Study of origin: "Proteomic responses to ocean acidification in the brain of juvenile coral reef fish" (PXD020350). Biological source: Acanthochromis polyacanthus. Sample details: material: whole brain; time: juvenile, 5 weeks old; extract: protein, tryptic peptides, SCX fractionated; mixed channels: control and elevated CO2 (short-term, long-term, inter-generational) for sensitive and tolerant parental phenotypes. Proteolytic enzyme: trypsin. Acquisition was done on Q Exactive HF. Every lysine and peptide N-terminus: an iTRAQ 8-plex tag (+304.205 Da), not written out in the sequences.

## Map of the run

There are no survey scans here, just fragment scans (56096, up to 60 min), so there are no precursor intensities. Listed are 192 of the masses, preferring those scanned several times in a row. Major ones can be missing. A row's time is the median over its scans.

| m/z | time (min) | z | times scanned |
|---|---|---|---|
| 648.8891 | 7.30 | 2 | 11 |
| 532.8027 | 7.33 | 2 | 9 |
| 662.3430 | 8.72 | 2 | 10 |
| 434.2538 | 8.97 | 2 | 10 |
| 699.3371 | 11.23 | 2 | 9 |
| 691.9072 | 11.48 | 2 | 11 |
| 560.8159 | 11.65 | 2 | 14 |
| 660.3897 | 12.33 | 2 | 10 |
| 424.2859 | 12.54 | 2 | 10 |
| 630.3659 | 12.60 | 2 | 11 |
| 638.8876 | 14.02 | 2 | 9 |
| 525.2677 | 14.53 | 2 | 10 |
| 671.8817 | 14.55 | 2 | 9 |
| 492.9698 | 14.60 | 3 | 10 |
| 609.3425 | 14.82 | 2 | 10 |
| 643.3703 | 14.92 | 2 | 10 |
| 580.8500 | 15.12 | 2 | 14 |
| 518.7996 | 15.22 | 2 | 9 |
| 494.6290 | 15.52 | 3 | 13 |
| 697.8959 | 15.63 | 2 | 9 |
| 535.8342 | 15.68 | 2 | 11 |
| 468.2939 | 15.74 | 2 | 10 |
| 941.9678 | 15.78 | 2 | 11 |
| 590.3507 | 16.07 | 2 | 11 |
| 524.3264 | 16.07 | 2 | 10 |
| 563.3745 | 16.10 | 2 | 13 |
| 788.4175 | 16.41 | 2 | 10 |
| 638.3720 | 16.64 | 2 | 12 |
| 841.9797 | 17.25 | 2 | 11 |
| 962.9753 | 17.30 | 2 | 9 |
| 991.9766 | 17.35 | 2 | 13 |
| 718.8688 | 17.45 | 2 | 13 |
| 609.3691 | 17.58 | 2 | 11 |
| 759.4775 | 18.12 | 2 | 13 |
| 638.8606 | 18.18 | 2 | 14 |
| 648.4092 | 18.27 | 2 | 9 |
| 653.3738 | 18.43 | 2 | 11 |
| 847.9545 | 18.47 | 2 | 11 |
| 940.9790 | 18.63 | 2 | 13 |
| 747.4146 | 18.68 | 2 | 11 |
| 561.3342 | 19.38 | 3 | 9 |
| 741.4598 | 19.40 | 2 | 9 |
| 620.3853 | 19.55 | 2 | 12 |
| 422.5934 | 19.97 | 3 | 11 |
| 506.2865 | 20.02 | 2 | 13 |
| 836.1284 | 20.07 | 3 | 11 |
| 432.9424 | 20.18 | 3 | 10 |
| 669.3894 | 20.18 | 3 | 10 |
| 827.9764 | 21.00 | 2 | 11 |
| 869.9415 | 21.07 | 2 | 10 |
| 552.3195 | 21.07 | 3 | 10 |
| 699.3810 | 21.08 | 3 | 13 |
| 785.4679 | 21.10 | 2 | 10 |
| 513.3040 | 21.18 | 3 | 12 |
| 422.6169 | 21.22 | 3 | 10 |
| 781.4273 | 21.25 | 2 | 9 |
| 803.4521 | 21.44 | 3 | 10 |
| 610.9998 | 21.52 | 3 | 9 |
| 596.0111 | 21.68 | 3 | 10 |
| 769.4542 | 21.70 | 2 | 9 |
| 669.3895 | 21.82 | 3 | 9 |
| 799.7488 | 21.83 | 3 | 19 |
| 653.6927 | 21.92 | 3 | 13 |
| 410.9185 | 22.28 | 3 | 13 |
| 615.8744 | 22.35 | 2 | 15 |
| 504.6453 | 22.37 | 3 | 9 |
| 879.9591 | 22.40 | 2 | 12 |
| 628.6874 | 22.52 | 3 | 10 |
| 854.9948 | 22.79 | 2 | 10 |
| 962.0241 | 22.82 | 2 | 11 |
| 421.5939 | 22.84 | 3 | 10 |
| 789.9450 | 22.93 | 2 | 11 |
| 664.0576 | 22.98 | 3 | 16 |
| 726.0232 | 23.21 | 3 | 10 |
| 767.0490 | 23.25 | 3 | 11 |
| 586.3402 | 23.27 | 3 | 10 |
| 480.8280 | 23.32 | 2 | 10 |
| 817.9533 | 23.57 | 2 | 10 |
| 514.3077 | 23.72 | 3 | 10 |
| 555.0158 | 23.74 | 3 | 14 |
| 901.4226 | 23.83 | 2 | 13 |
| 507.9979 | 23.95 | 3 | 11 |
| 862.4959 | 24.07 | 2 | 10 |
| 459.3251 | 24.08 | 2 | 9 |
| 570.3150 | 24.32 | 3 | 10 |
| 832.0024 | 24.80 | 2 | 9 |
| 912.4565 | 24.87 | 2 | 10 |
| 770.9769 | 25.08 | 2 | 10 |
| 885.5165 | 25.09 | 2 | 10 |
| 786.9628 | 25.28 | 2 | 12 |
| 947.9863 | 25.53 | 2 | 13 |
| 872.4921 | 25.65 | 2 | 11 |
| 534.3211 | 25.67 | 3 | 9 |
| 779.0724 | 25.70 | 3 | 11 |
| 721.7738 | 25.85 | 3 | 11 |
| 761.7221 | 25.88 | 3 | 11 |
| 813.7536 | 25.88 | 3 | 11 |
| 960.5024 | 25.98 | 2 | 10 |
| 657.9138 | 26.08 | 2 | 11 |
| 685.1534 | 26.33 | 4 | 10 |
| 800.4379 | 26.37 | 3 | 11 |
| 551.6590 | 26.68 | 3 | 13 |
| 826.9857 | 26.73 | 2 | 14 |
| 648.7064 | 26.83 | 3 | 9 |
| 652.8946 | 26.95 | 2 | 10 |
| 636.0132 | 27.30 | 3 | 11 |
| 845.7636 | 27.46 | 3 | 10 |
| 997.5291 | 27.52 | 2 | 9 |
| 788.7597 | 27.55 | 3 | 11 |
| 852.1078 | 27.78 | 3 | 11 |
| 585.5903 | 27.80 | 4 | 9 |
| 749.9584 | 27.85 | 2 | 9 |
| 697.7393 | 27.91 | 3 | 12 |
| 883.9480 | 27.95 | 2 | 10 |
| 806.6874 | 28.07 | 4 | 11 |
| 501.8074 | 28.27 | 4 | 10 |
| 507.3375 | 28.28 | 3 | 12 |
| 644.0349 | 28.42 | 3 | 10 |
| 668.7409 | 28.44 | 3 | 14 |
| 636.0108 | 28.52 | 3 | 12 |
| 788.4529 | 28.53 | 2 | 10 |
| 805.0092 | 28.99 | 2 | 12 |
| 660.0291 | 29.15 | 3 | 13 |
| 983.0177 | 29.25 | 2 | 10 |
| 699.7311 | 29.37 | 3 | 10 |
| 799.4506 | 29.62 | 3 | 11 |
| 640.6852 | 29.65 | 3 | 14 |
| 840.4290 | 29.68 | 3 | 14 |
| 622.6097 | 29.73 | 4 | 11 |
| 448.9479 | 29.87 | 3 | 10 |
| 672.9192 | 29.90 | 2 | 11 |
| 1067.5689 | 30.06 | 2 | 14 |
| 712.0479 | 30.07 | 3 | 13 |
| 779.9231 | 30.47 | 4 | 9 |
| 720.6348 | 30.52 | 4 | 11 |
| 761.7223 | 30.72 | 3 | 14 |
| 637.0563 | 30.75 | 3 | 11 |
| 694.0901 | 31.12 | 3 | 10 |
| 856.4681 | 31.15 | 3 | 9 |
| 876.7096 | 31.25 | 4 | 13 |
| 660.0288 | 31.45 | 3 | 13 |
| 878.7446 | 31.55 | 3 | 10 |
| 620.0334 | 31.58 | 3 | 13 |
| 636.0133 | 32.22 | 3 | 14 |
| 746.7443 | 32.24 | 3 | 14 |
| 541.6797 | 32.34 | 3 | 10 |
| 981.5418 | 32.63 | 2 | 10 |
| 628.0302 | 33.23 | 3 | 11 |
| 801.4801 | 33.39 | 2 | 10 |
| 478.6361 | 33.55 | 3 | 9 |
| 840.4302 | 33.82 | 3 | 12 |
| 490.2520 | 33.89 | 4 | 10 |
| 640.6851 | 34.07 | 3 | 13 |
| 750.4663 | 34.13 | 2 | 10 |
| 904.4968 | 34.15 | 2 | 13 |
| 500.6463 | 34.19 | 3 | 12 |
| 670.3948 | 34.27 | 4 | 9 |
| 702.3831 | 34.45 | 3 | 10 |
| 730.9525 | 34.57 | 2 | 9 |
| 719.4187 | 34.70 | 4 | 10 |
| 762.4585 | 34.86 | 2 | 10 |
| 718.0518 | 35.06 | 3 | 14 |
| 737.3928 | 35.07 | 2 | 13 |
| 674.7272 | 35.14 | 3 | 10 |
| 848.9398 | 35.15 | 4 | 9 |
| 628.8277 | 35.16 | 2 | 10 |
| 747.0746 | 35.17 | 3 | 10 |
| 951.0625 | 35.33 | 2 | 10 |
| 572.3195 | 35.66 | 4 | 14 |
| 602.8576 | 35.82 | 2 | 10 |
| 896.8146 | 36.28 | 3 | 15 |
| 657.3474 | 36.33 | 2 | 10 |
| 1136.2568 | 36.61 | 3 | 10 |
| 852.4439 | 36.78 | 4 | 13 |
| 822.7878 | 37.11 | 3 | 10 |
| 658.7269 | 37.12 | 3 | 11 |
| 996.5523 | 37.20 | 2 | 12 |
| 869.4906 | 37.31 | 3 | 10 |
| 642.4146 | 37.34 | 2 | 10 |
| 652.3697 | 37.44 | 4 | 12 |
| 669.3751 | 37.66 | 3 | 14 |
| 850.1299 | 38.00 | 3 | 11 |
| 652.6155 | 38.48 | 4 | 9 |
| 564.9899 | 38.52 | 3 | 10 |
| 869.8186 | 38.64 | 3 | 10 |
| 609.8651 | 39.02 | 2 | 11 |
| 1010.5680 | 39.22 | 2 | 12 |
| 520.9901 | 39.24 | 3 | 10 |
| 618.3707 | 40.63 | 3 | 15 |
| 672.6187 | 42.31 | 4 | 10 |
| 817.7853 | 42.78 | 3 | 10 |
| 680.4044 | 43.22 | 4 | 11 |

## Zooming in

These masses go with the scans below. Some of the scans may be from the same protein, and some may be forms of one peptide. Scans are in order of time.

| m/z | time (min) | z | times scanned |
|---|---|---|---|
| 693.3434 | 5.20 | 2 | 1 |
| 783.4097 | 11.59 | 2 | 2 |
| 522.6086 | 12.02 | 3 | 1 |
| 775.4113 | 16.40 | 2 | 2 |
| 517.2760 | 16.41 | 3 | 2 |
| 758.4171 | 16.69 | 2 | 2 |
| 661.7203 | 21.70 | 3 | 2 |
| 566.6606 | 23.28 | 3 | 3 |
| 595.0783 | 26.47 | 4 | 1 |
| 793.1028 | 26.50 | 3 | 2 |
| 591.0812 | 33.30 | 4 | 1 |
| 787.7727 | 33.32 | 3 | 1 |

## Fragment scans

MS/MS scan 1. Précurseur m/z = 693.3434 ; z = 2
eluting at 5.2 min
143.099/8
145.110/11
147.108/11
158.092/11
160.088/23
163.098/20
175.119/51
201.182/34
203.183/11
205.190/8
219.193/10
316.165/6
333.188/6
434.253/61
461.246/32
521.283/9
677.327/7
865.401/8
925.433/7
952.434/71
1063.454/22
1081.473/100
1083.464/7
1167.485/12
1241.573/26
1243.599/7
Assignments: 952.434 is y9; 434.253 is b1; 175.119 is y1; 461.246 is y4; 158.092 is y1-NH3; 521.283 is b2; 865.401 is y8; 925.433 is b6; 677.327 is y6; 333.188 is y3; 316.165 is y3-NH3
First choice: ESSTSEQSAR
Match confidence: 99%
Other possibilities: -
From: ATP synthase subunit gamma (A0A3Q1FEA9)

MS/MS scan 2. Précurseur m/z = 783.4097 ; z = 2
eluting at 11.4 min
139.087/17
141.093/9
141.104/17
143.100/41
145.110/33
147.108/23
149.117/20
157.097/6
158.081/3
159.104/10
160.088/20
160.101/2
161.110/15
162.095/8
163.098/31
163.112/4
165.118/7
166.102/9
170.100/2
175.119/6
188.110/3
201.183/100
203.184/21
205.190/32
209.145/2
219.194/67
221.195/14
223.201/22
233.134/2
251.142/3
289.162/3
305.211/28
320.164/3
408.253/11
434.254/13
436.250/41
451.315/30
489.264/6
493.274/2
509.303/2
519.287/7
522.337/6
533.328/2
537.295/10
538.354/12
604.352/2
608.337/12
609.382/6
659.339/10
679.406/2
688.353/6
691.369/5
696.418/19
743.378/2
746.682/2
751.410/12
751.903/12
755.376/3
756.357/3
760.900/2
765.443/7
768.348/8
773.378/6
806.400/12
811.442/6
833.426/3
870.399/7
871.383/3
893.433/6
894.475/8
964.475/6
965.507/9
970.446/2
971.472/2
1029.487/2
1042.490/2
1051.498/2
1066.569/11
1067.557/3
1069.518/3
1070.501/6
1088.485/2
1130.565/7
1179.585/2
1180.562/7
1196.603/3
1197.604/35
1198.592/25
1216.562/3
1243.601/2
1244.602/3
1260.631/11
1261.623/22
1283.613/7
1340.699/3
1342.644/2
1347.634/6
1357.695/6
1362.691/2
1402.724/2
Assignments: 436.250 is b1; 451.315 is y1; 305.211 is tag ion; 696.418 is y4; 806.400 is b5-CH4SO; 538.354 is y2; 608.337 is b3; 751.410 is parent-CH4SO++; 408.253 is a1; 1066.569 is y8-CH4SO; 537.295 is b2; 870.399 is b5; 519.287 is b2-H2O; 1130.565 is y8; 811.442 is y5; 609.382 is y3; 964.475 is b7-CH4SO; 893.433 is b6-CH4SO; 691.369 is b4-CH4SO; 755.376 is b4; 1051.498 is b8-CH4SO; 509.303 is a2
First choice: MTAM[Oxidation]DSASK
Match confidence: 99%
Other possibilities: -
From: ATP synthase subunit gamma (A0A3Q1FEA9)

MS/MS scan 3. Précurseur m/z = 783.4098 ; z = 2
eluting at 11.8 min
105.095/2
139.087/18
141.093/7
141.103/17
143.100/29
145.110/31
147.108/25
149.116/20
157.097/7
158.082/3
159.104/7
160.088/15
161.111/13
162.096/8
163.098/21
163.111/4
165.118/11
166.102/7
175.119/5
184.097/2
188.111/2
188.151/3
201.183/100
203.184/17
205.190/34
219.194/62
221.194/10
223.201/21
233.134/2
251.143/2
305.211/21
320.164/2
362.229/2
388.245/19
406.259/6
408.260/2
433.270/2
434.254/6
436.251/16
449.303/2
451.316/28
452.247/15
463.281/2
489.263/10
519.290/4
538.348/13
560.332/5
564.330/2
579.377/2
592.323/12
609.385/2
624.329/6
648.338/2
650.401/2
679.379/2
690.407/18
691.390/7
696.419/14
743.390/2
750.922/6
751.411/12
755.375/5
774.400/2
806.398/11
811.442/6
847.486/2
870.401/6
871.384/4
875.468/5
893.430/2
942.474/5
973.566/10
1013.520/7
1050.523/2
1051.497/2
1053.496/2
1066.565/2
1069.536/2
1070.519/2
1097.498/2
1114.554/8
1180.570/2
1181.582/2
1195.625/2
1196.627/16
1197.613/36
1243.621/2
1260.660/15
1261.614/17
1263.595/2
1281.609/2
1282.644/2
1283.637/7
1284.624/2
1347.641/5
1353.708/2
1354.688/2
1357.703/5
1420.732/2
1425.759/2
Same precursor as scan 2 and at about the same time. A modification may sit on another residue here, which would move the fragments between the two sites. Recurring here: scan 2's b4, b5, y1, y2, y3, y4 and y5.
Assignments: 451.316 is y1; 305.211 is tag ion; 452.247 is b1; 696.419 is y4; 538.348 is y2; 751.411 is parent-CH4SO++; 806.398 is b5-CH4SO; 1114.554 is y8; 1013.520 is y7; 811.442 is y5; 870.401 is b5; 624.329 is b3; 560.332 is b3-CH4SO; 755.375 is b4; 942.474 is y6; 609.385 is y3; 893.430 is b6-CH4SO; 679.379 is y4-NH3; 1051.497 is b8-CH4SO; 1097.498 is b8-H2O; 774.400 is parent-H2O++
First choice: M[Oxidation]TAMDSASK
Match confidence: 90%
Other possibilities: -
From: ATP synthase subunit gamma (A0A3Q1FEA9)

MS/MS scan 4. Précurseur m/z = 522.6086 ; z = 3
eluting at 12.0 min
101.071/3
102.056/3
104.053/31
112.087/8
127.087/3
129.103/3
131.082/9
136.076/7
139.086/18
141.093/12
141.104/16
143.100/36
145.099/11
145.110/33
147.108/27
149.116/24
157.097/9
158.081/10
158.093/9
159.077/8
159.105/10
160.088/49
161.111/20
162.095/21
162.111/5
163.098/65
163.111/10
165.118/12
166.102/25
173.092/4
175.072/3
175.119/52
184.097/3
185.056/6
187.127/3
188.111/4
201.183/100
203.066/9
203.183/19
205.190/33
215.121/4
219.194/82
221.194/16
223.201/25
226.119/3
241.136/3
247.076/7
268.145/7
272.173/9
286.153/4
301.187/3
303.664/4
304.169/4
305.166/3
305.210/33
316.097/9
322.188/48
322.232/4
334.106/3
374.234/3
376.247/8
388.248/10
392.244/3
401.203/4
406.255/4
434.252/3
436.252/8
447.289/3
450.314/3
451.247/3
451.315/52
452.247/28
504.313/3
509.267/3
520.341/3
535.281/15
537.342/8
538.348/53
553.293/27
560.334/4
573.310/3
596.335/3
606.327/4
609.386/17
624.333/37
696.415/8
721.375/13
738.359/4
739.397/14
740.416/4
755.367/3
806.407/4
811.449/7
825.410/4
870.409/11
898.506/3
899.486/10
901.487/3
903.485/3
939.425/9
The same neutral mass as scan 2, in a different charge state. A modification may sit on another residue here, which would move the fragments between the two sites. Recurring here: scan 2's b4, b5, y1, y2, y3, y4 and y5.
Assignments: 538.348 is y2; 451.315 is y1; 624.333 is b3; 305.210 is tag ion; 104.053 is imm. M; 452.247 is b1; 553.293 is b2; 609.386 is y3; 535.281 is b2-H2O; 870.409 is b5; 316.097 is int(MDS-H2O); 939.425 is b6-H2O; 696.415 is y4; 811.449 is y5; 560.334 is b3-CH4SO; 606.327 is b3-H2O; 755.367 is b4; 596.335 is a3; 334.106 is int(MDS); 520.341 is y2-H2O
First choice: M[Oxidation]TAMDSASK
Match confidence: 99%
Other possibilities: -
From: ATP synthase subunit gamma (A0A3Q1FEA9)

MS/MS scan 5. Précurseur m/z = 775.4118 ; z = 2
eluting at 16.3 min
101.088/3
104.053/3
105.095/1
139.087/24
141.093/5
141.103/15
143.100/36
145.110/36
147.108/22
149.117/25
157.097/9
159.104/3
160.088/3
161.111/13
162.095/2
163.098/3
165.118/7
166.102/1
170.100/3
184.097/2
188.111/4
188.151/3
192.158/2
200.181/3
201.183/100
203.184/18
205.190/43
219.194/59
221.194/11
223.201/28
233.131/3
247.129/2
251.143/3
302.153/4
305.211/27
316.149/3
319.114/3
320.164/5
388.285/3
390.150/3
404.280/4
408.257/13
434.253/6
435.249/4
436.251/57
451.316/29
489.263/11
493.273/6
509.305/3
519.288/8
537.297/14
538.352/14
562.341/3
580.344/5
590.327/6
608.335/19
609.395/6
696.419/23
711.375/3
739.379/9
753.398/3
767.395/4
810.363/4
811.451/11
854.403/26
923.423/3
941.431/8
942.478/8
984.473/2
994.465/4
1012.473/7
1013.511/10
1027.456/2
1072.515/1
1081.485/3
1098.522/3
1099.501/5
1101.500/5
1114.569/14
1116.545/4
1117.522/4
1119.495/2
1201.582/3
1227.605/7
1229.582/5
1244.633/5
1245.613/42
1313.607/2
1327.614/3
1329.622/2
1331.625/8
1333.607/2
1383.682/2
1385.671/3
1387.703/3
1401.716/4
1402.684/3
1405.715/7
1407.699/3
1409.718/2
Against scan 4, the neutral mass is about 15.99 Da lighter. Recurring here: that scan's y1, y2, y3, y4 and y5. Shifted by that mass: that scan's b1 to 436.251, b2 to 537.297, b3 to 608.335, b4 to 739.379, b5 to 854.403.
Assignments: 436.251 is b1; 451.316 is y1; 305.211 is tag ion; 854.403 is b5; 696.419 is y4; 608.335 is b3; 538.352 is y2; 537.297 is b2; 1114.569 is y8; 408.257 is a1; 811.451 is y5; 1013.511 is y7; 739.379 is b4; 941.431 is b6; 519.288 is b2-H2O; 942.478 is y6; 1012.473 is b7; 590.327 is b3-H2O; 609.395 is y3; 1099.501 is b8; 580.344 is a3; 994.465 is b7-H2O; 1081.485 is b8-H2O; 104.053 is imm. M; 923.423 is b6-H2O; 509.305 is a2; 984.473 is a7
First choice: MTAMDSASK
Match confidence: 99%
Other possibilities: -
From: ATP synthase subunit gamma (A0A3Q1FEA9)

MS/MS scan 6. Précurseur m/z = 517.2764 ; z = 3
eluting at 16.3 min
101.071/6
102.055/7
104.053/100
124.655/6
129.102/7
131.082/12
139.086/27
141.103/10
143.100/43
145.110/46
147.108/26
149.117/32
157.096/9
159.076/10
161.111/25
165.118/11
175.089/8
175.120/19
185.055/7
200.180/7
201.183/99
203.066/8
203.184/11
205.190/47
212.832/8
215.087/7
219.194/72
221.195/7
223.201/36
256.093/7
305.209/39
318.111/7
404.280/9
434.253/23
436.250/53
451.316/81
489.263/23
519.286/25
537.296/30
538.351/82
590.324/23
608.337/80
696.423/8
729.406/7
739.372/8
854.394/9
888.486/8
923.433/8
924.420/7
Same neutral mass as scan 5, at another charge and at about the same time. Recurring here: scan 5's b1, b2, b3, b4, b5, y1, y2 and y4.
Assignments: 104.053 is imm. M; 538.351 is y2; 451.316 is y1; 608.337 is b3; 436.250 is b1; 305.209 is tag ion; 537.296 is b2; 519.286 is b2-H2O; 590.324 is b3-H2O; 131.082 is int(SA-CO); 159.076 is int(SA); 854.394 is b5; 696.423 is y4; 203.066 is int(DS); 739.372 is b4; 923.433 is b6-H2O; 318.111 is int(AMD); 185.055 is int(DS-H2O)
First choice: MTAMDSASK
Match confidence: 99%
Other possibilities: -
From: ATP synthase subunit gamma (A0A3Q1FEA9)

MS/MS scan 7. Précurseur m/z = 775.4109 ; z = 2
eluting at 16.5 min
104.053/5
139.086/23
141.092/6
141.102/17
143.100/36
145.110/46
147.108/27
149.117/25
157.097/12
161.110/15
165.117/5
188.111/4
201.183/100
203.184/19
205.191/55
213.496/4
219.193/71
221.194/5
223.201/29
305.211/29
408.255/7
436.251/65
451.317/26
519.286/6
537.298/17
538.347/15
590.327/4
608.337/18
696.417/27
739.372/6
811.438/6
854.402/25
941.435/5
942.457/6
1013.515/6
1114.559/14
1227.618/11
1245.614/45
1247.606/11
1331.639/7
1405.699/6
Same neutral mass as scan 6, at another charge and at about the same time. Recurring here: scan 6's b1, b2, b3, b4, b5, y1, y2 and y4.
Assignments: 436.251 is b1; 305.211 is tag ion; 696.417 is y4; 451.317 is y1; 854.402 is b5; 608.337 is b3; 537.298 is b2; 538.347 is y2; 1114.559 is y8; 408.255 is a1; 739.372 is b4; 811.438 is y5; 1013.515 is y7; 519.286 is b2-H2O; 941.435 is b6; 104.053 is imm. M; 590.327 is b3-H2O
First choice: MTAMDSASK
Match confidence: 99%
Other possibilities: -
From: ATP synthase subunit gamma (A0A3Q1FEA9)

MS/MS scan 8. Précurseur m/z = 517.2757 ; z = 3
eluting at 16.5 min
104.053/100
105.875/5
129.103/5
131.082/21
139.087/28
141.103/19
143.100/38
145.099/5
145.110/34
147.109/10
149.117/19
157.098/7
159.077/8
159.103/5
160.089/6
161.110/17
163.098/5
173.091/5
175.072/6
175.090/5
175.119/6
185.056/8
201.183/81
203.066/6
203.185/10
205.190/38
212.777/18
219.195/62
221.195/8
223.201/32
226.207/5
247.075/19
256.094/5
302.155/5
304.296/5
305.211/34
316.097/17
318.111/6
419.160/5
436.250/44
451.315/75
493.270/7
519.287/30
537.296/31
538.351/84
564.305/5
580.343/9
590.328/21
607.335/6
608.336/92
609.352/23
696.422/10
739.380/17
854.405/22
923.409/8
The same neutral mass as scan 7, in a different charge state and at about the same time. The peaks in common include scan 7's b1, b2, b3, b4, b5, y1, y2 and y4.
Assignments: 104.053 is imm. M; 608.336 is b3; 538.351 is y2; 451.315 is y1; 436.250 is b1; 305.211 is tag ion; 537.296 is b2; 519.287 is b2-H2O; 854.405 is b5; 590.328 is b3-H2O; 131.082 is int(SA-CO); 247.075 is int(MD); 739.380 is b4; 696.422 is y4; 580.343 is a3; 185.056 is int(DS-H2O); 923.409 is b6-H2O; 159.077 is int(SA); 175.072 is int(DS-CO); 203.066 is int(DS); 318.111 is int(AMD); 419.160 is int(TAMD); 173.091 is int(TA); 145.099 is int(TA-CO)
First choice: MTAMDSASK
Match confidence: 99%
Other possibilities: -
From: ATP synthase subunit gamma (A0A3Q1FEA9)

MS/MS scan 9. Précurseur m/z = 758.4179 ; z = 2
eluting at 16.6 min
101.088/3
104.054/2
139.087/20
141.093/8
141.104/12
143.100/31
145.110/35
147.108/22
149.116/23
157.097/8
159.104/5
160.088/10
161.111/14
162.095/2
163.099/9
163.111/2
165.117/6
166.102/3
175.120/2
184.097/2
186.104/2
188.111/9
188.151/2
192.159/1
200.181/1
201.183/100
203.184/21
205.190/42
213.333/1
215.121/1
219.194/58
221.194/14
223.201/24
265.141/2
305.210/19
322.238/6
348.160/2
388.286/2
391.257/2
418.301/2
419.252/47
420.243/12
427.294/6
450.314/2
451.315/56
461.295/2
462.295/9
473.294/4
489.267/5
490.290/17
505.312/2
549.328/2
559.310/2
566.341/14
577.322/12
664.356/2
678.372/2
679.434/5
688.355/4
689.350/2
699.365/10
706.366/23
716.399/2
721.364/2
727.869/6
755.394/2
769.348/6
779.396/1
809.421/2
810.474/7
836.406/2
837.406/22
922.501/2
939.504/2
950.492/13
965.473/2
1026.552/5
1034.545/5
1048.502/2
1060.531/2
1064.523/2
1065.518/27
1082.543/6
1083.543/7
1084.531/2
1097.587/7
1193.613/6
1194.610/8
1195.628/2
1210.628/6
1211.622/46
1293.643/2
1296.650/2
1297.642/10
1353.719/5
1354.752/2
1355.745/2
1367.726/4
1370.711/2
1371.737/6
Assignments: 451.315 is y1; 419.252 is b1; 1065.518 is b7; 706.366 is b4; 837.406 is b5; 305.210 is tag ion; 490.290 is b2; 566.341 is y2; 950.492 is b6; 577.322 is b3; 462.295 is a2; 810.474 is y4; 1097.587 is y7; 679.434 is y3; 1026.552 is y6; 688.355 is b4-H2O; 1048.502 is b7-NH3; 559.310 is b3-H2O; 922.501 is y5-NH3; 104.054 is imm. M; 678.372 is a4; 939.504 is y5; 549.328 is a3; 391.257 is a1; 689.350 is b4-NH3
First choice: NASEMIDK
Match confidence: 99%
Other possibilities: -
From: ATP synthase subunit gamma (A0A3Q1FEA9)

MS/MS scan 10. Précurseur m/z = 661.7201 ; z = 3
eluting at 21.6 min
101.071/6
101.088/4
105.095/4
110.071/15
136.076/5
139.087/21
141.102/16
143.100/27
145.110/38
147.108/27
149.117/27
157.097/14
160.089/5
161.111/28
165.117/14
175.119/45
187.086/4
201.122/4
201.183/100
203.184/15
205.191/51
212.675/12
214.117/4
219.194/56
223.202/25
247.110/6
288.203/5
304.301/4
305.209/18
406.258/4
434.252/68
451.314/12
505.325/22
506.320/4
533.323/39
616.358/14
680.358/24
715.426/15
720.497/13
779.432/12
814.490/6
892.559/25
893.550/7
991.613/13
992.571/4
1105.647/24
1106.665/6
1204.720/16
Assignments: 434.252 is b1; 175.119 is y1; 533.323 is b2; 892.559 is y5; 680.358 is b3; 1105.647 is y7; 505.325 is a2; 1204.720 is y8; 715.426 is b4-CH4SO; 616.358 is b3-CH4SO; 720.497 is y3; 991.613 is y6; 779.432 is b4; 288.203 is y2; 406.258 is a1
First choice: EVM[Oxidation]VVNVGDKLR
Match confidence: 99%
Other possibilities: -
From: ATP synthase subunit gamma (A0A3Q1FEA9)

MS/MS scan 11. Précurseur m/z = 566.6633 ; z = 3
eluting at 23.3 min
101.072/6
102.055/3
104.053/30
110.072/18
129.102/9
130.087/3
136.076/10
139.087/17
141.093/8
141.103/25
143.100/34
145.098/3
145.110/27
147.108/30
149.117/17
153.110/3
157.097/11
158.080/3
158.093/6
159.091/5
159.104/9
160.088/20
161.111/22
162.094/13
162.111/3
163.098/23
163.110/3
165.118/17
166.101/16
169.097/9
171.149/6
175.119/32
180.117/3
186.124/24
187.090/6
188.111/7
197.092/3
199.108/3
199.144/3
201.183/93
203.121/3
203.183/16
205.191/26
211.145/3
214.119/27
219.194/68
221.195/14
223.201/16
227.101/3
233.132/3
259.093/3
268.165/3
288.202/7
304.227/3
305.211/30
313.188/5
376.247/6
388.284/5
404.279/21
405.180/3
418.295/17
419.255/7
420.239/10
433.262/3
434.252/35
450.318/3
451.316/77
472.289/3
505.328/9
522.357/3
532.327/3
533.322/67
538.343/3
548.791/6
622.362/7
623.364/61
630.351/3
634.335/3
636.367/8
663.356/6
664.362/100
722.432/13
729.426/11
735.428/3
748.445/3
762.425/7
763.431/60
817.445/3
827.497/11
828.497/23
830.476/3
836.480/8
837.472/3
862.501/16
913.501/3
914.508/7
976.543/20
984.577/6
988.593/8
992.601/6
Assignments: 664.362 is b3; 451.316 is y1; 533.322 is b2; 623.364 is y3; 763.431 is b4; 434.252 is b1; 104.053 is imm. M; 305.211 is tag ion; 976.543 is b6; 862.501 is b5; 722.432 is y4; 505.328 is a2; 836.480 is y5; 636.367 is a3; 313.188 is int(VVN); 102.055 is imm. E
First choice: EVMVVNVGDK
Match confidence: 99%
Other possibilities: -
From: ATP synthase subunit gamma (A0A3Q1FEA9)

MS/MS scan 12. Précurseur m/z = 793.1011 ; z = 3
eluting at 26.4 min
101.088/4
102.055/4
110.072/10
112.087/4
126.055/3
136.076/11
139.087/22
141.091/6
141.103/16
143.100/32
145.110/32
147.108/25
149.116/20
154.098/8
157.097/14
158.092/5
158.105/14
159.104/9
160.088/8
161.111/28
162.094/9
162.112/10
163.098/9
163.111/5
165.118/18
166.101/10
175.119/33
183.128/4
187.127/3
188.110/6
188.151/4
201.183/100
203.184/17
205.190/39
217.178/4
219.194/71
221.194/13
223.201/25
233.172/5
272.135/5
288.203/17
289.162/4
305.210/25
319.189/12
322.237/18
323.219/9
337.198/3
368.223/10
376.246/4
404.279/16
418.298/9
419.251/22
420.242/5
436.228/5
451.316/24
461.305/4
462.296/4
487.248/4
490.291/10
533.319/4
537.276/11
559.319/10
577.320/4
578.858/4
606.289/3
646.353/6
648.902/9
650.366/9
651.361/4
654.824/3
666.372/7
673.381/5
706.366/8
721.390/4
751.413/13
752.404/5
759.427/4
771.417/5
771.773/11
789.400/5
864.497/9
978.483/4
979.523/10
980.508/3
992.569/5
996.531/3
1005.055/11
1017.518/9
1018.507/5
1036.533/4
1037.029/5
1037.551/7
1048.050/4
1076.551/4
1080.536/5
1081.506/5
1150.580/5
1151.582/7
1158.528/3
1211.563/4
Compared with scan 9, the neutral mass is about 861.46 Da heavier. Recurring here: that scan's b1, b2, b3 and b4.
Assignments: 175.119 is y1; 305.210 is tag ion; 419.251 is b1; 751.413 is y6; 771.773 is parent-CH4SO+++; 537.276 is y4; 490.291 is b2; 559.319 is b3-H2O; 864.497 is y7; 1017.518 is b7-CH4SO; 650.366 is y5; 648.902 is y8++; 706.366 is b4; 436.228 is y3; 158.092 is y1-NH3; 272.135 is y2-NH3; 1081.506 is b7; 789.400 is b5-CH4SO; 577.320 is b3; 112.087 is imm. R-NH3; 102.055 is imm. E; 462.296 is a2; 289.162 is y2
First choice: NASEM[Oxidation]IDKLTLTFNR
Match confidence: 90%
Other possibilities: -
From: ATP synthase subunit gamma (A0A3Q1FEA9)

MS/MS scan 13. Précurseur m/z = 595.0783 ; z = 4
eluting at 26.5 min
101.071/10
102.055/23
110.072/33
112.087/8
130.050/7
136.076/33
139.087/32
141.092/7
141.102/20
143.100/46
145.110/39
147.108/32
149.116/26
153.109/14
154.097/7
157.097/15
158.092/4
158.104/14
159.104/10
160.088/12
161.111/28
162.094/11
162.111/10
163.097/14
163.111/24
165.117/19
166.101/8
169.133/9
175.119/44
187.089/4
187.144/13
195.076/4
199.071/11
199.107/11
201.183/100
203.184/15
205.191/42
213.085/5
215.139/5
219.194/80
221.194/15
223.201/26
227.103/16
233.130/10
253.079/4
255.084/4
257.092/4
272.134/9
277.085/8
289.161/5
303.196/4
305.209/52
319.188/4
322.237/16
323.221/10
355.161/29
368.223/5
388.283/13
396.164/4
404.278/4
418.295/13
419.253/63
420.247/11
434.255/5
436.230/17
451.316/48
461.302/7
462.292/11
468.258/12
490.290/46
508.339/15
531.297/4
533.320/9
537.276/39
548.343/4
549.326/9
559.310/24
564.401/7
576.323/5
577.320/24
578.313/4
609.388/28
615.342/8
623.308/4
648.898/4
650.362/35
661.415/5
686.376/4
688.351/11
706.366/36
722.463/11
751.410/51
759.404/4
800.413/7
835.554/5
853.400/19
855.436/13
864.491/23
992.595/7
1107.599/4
Same neutral mass as scan 12, in a different charge state and at about the same time. The peaks in common include scan 12's y1, y2, y3, y4, y5, y6, y7 and y8++.
Assignments: 419.253 is b1; 305.209 is tag ion; 751.410 is y6; 490.290 is b2; 175.119 is y1; 537.276 is y4; 706.366 is b4; 650.362 is y5; 559.310 is b3-H2O; 577.320 is b3; 864.491 is y7; 102.055 is imm. E; 853.400 is b5; 436.230 is y3; 462.292 is a2; 688.351 is b4-H2O; 549.326 is a3; 272.134 is y2-NH3; 112.087 is imm. R-NH3; 289.161 is y2; 661.415 is int(IDK); 648.898 is y8++; 158.092 is y1-NH3
First choice: NASEM[Oxidation]IDKLTLTFNR
Match confidence: 99%
Other possibilities: -
From: ATP synthase subunit gamma (A0A3Q1FEA9)

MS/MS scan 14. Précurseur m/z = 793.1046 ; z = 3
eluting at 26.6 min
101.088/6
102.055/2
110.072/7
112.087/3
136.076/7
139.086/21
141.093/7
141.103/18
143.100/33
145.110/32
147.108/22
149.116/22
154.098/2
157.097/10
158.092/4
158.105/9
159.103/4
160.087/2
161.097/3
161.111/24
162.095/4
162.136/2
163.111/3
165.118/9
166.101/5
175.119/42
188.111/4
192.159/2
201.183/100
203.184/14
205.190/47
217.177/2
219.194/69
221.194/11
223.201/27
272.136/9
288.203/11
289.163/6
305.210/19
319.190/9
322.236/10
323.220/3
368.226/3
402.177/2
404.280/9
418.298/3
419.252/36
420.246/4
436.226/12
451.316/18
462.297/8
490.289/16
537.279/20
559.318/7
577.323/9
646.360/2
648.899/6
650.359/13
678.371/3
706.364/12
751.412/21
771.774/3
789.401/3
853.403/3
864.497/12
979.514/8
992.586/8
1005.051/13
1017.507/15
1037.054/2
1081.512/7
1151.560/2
The same neutral mass as scan 13, in a different charge state and at about the same time. The peaks in common include that scan's y1, y2, y3, y4, y5, y6, y7 and y8++.
Assignments: 175.119 is y1; 419.252 is b1; 751.412 is y6; 537.279 is y4; 305.210 is tag ion; 490.289 is b2; 1017.507 is b7-CH4SO; 650.359 is y5; 864.497 is y7; 706.364 is b4; 436.226 is y3; 272.136 is y2-NH3; 577.323 is b3; 462.297 is a2; 1081.512 is b7; 559.318 is b3-H2O; 648.899 is y8++; 289.163 is y2; 158.092 is y1-NH3; 789.401 is b5-CH4SO; 678.371 is a4; 112.087 is imm. R-NH3; 853.403 is b5; 771.774 is parent-CH4SO+++; 102.055 is imm. E
First choice: NASEM[Oxidation]IDKLTLTFNR
Match confidence: 99%
Other possibilities: -
From: ATP synthase subunit gamma (A0A3Q1FEA9)

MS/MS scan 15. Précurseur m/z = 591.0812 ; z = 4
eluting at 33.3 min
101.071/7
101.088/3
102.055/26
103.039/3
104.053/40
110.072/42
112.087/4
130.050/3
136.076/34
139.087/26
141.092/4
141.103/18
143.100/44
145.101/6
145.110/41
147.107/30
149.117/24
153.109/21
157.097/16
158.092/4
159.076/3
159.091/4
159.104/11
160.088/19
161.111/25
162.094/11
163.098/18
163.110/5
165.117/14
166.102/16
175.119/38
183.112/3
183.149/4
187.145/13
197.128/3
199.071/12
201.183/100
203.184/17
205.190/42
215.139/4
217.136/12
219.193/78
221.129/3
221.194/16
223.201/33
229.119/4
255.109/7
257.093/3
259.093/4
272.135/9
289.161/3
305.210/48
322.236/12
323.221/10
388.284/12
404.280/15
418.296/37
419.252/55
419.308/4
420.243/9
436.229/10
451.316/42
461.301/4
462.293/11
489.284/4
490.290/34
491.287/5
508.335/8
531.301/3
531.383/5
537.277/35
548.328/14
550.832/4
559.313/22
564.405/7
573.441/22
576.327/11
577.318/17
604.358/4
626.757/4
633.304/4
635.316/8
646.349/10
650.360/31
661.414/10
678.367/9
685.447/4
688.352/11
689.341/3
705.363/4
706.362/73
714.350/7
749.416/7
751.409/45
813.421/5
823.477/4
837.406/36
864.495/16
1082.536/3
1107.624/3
Compared with scan 12, the neutral mass is about 15.99 Da lighter. Recurring here: that scan's b4, y1, y2, y3, y4, y5, y6 and y7.
Assignments: 706.362 is b4; 419.252 is b1; 305.210 is tag ion; 751.409 is y6; 104.053 is imm. M; 175.119 is y1; 837.406 is b5; 537.277 is y4; 490.290 is b2; 650.360 is y5; 102.055 is imm. E; 559.313 is b3-H2O; 577.318 is b3; 864.495 is y7; 688.352 is b4-H2O; 462.293 is a2; 436.229 is y3; 661.414 is int(IDK); 272.135 is y2-NH3; 678.367 is a4; 749.416 is b8++; 158.092 is y1-NH3; 112.087 is imm. R-NH3; 289.161 is y2; 689.341 is b4-NH3
First choice: NASEMIDKLTLTFNR
Match confidence: 99%
Other possibilities: -
From: ATP synthase subunit gamma (A0A3Q1FEA9)

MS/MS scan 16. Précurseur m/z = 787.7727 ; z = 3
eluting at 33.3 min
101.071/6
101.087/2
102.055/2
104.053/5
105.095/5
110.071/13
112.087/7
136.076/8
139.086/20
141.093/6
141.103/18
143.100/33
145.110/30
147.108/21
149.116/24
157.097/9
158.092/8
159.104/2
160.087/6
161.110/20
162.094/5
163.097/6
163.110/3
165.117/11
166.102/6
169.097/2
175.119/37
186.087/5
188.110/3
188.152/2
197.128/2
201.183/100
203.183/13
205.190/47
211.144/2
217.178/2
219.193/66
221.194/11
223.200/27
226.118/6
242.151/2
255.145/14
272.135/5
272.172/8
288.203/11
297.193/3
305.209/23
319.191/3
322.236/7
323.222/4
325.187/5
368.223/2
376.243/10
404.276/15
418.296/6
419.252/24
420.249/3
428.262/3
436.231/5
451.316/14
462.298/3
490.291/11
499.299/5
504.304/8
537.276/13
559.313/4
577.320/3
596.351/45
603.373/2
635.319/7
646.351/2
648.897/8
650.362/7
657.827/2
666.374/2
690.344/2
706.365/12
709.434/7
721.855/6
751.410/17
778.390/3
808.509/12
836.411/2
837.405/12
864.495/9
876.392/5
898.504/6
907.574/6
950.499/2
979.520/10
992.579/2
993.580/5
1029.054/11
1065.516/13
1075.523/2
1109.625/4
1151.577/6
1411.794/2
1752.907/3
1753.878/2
Same neutral mass as scan 15, in a different charge state and at about the same time. The peaks in common include that scan's b4, b5, y1, y3, y4, y5, y6 and y7.
Assignments: 175.119 is y1; 419.252 is b1; 751.410 is y6; 1065.516 is b7; 537.276 is y4; 706.365 is b4; 837.405 is b5; 490.291 is b2; 864.495 is y7; 648.897 is y8++; 158.092 is y1-NH3; 650.362 is y5; 112.087 is imm. R-NH3; 272.135 is y2-NH3; 436.231 is y3; 104.053 is imm. M; 559.313 is b3-H2O; 577.320 is b3; 462.298 is a2; 102.055 is imm. E; 950.499 is b6; 1411.794 is y9
First choice: NASEMIDKLTLTFNR
Match confidence: 99%
Other possibilities: -
From: ATP synthase subunit gamma (A0A3Q1FEA9)

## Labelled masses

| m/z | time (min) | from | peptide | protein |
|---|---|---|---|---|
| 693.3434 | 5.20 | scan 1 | ESSTSEQSAR | ATP synthase subunit gamma (A0A3Q1FEA9) |
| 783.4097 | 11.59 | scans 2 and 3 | MTAM[Oxidation]DSASK | ATP synthase subunit gamma (A0A3Q1FEA9) |
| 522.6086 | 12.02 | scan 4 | M[Oxidation]TAMDSASK | ATP synthase subunit gamma (A0A3Q1FEA9) |
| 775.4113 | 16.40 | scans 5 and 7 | MTAMDSASK | ATP synthase subunit gamma (A0A3Q1FEA9) |
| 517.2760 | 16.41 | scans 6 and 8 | MTAMDSASK | ATP synthase subunit gamma (A0A3Q1FEA9) |
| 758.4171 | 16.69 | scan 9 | NASEMIDK | ATP synthase subunit gamma (A0A3Q1FEA9) |
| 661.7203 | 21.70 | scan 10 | EVM[Oxidation]VVNVGDKLR | ATP synthase subunit gamma (A0A3Q1FEA9) |
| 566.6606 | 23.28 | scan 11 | EVMVVNVGDK | ATP synthase subunit gamma (A0A3Q1FEA9) |
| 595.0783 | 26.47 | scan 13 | NASEM[Oxidation]IDKLTLTFNR | ATP synthase subunit gamma (A0A3Q1FEA9) |
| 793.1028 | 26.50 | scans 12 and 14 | NASEM[Oxidation]IDKLTLTFNR | ATP synthase subunit gamma (A0A3Q1FEA9) |
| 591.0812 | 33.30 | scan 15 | NASEMIDKLTLTFNR | ATP synthase subunit gamma (A0A3Q1FEA9) |
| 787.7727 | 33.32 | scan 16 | NASEMIDKLTLTFNR | ATP synthase subunit gamma (A0A3Q1FEA9) |

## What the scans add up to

- Scans 1, 2, 3, 4, 5, 6, 7, 8, 9, 10, 11, 12, 13, 14, 15 and 16: 6 peptides of ATP synthase subunit gamma (A0A3Q1FEA9). These scans cover residues 123-134 and 240-273 of its 293 residues.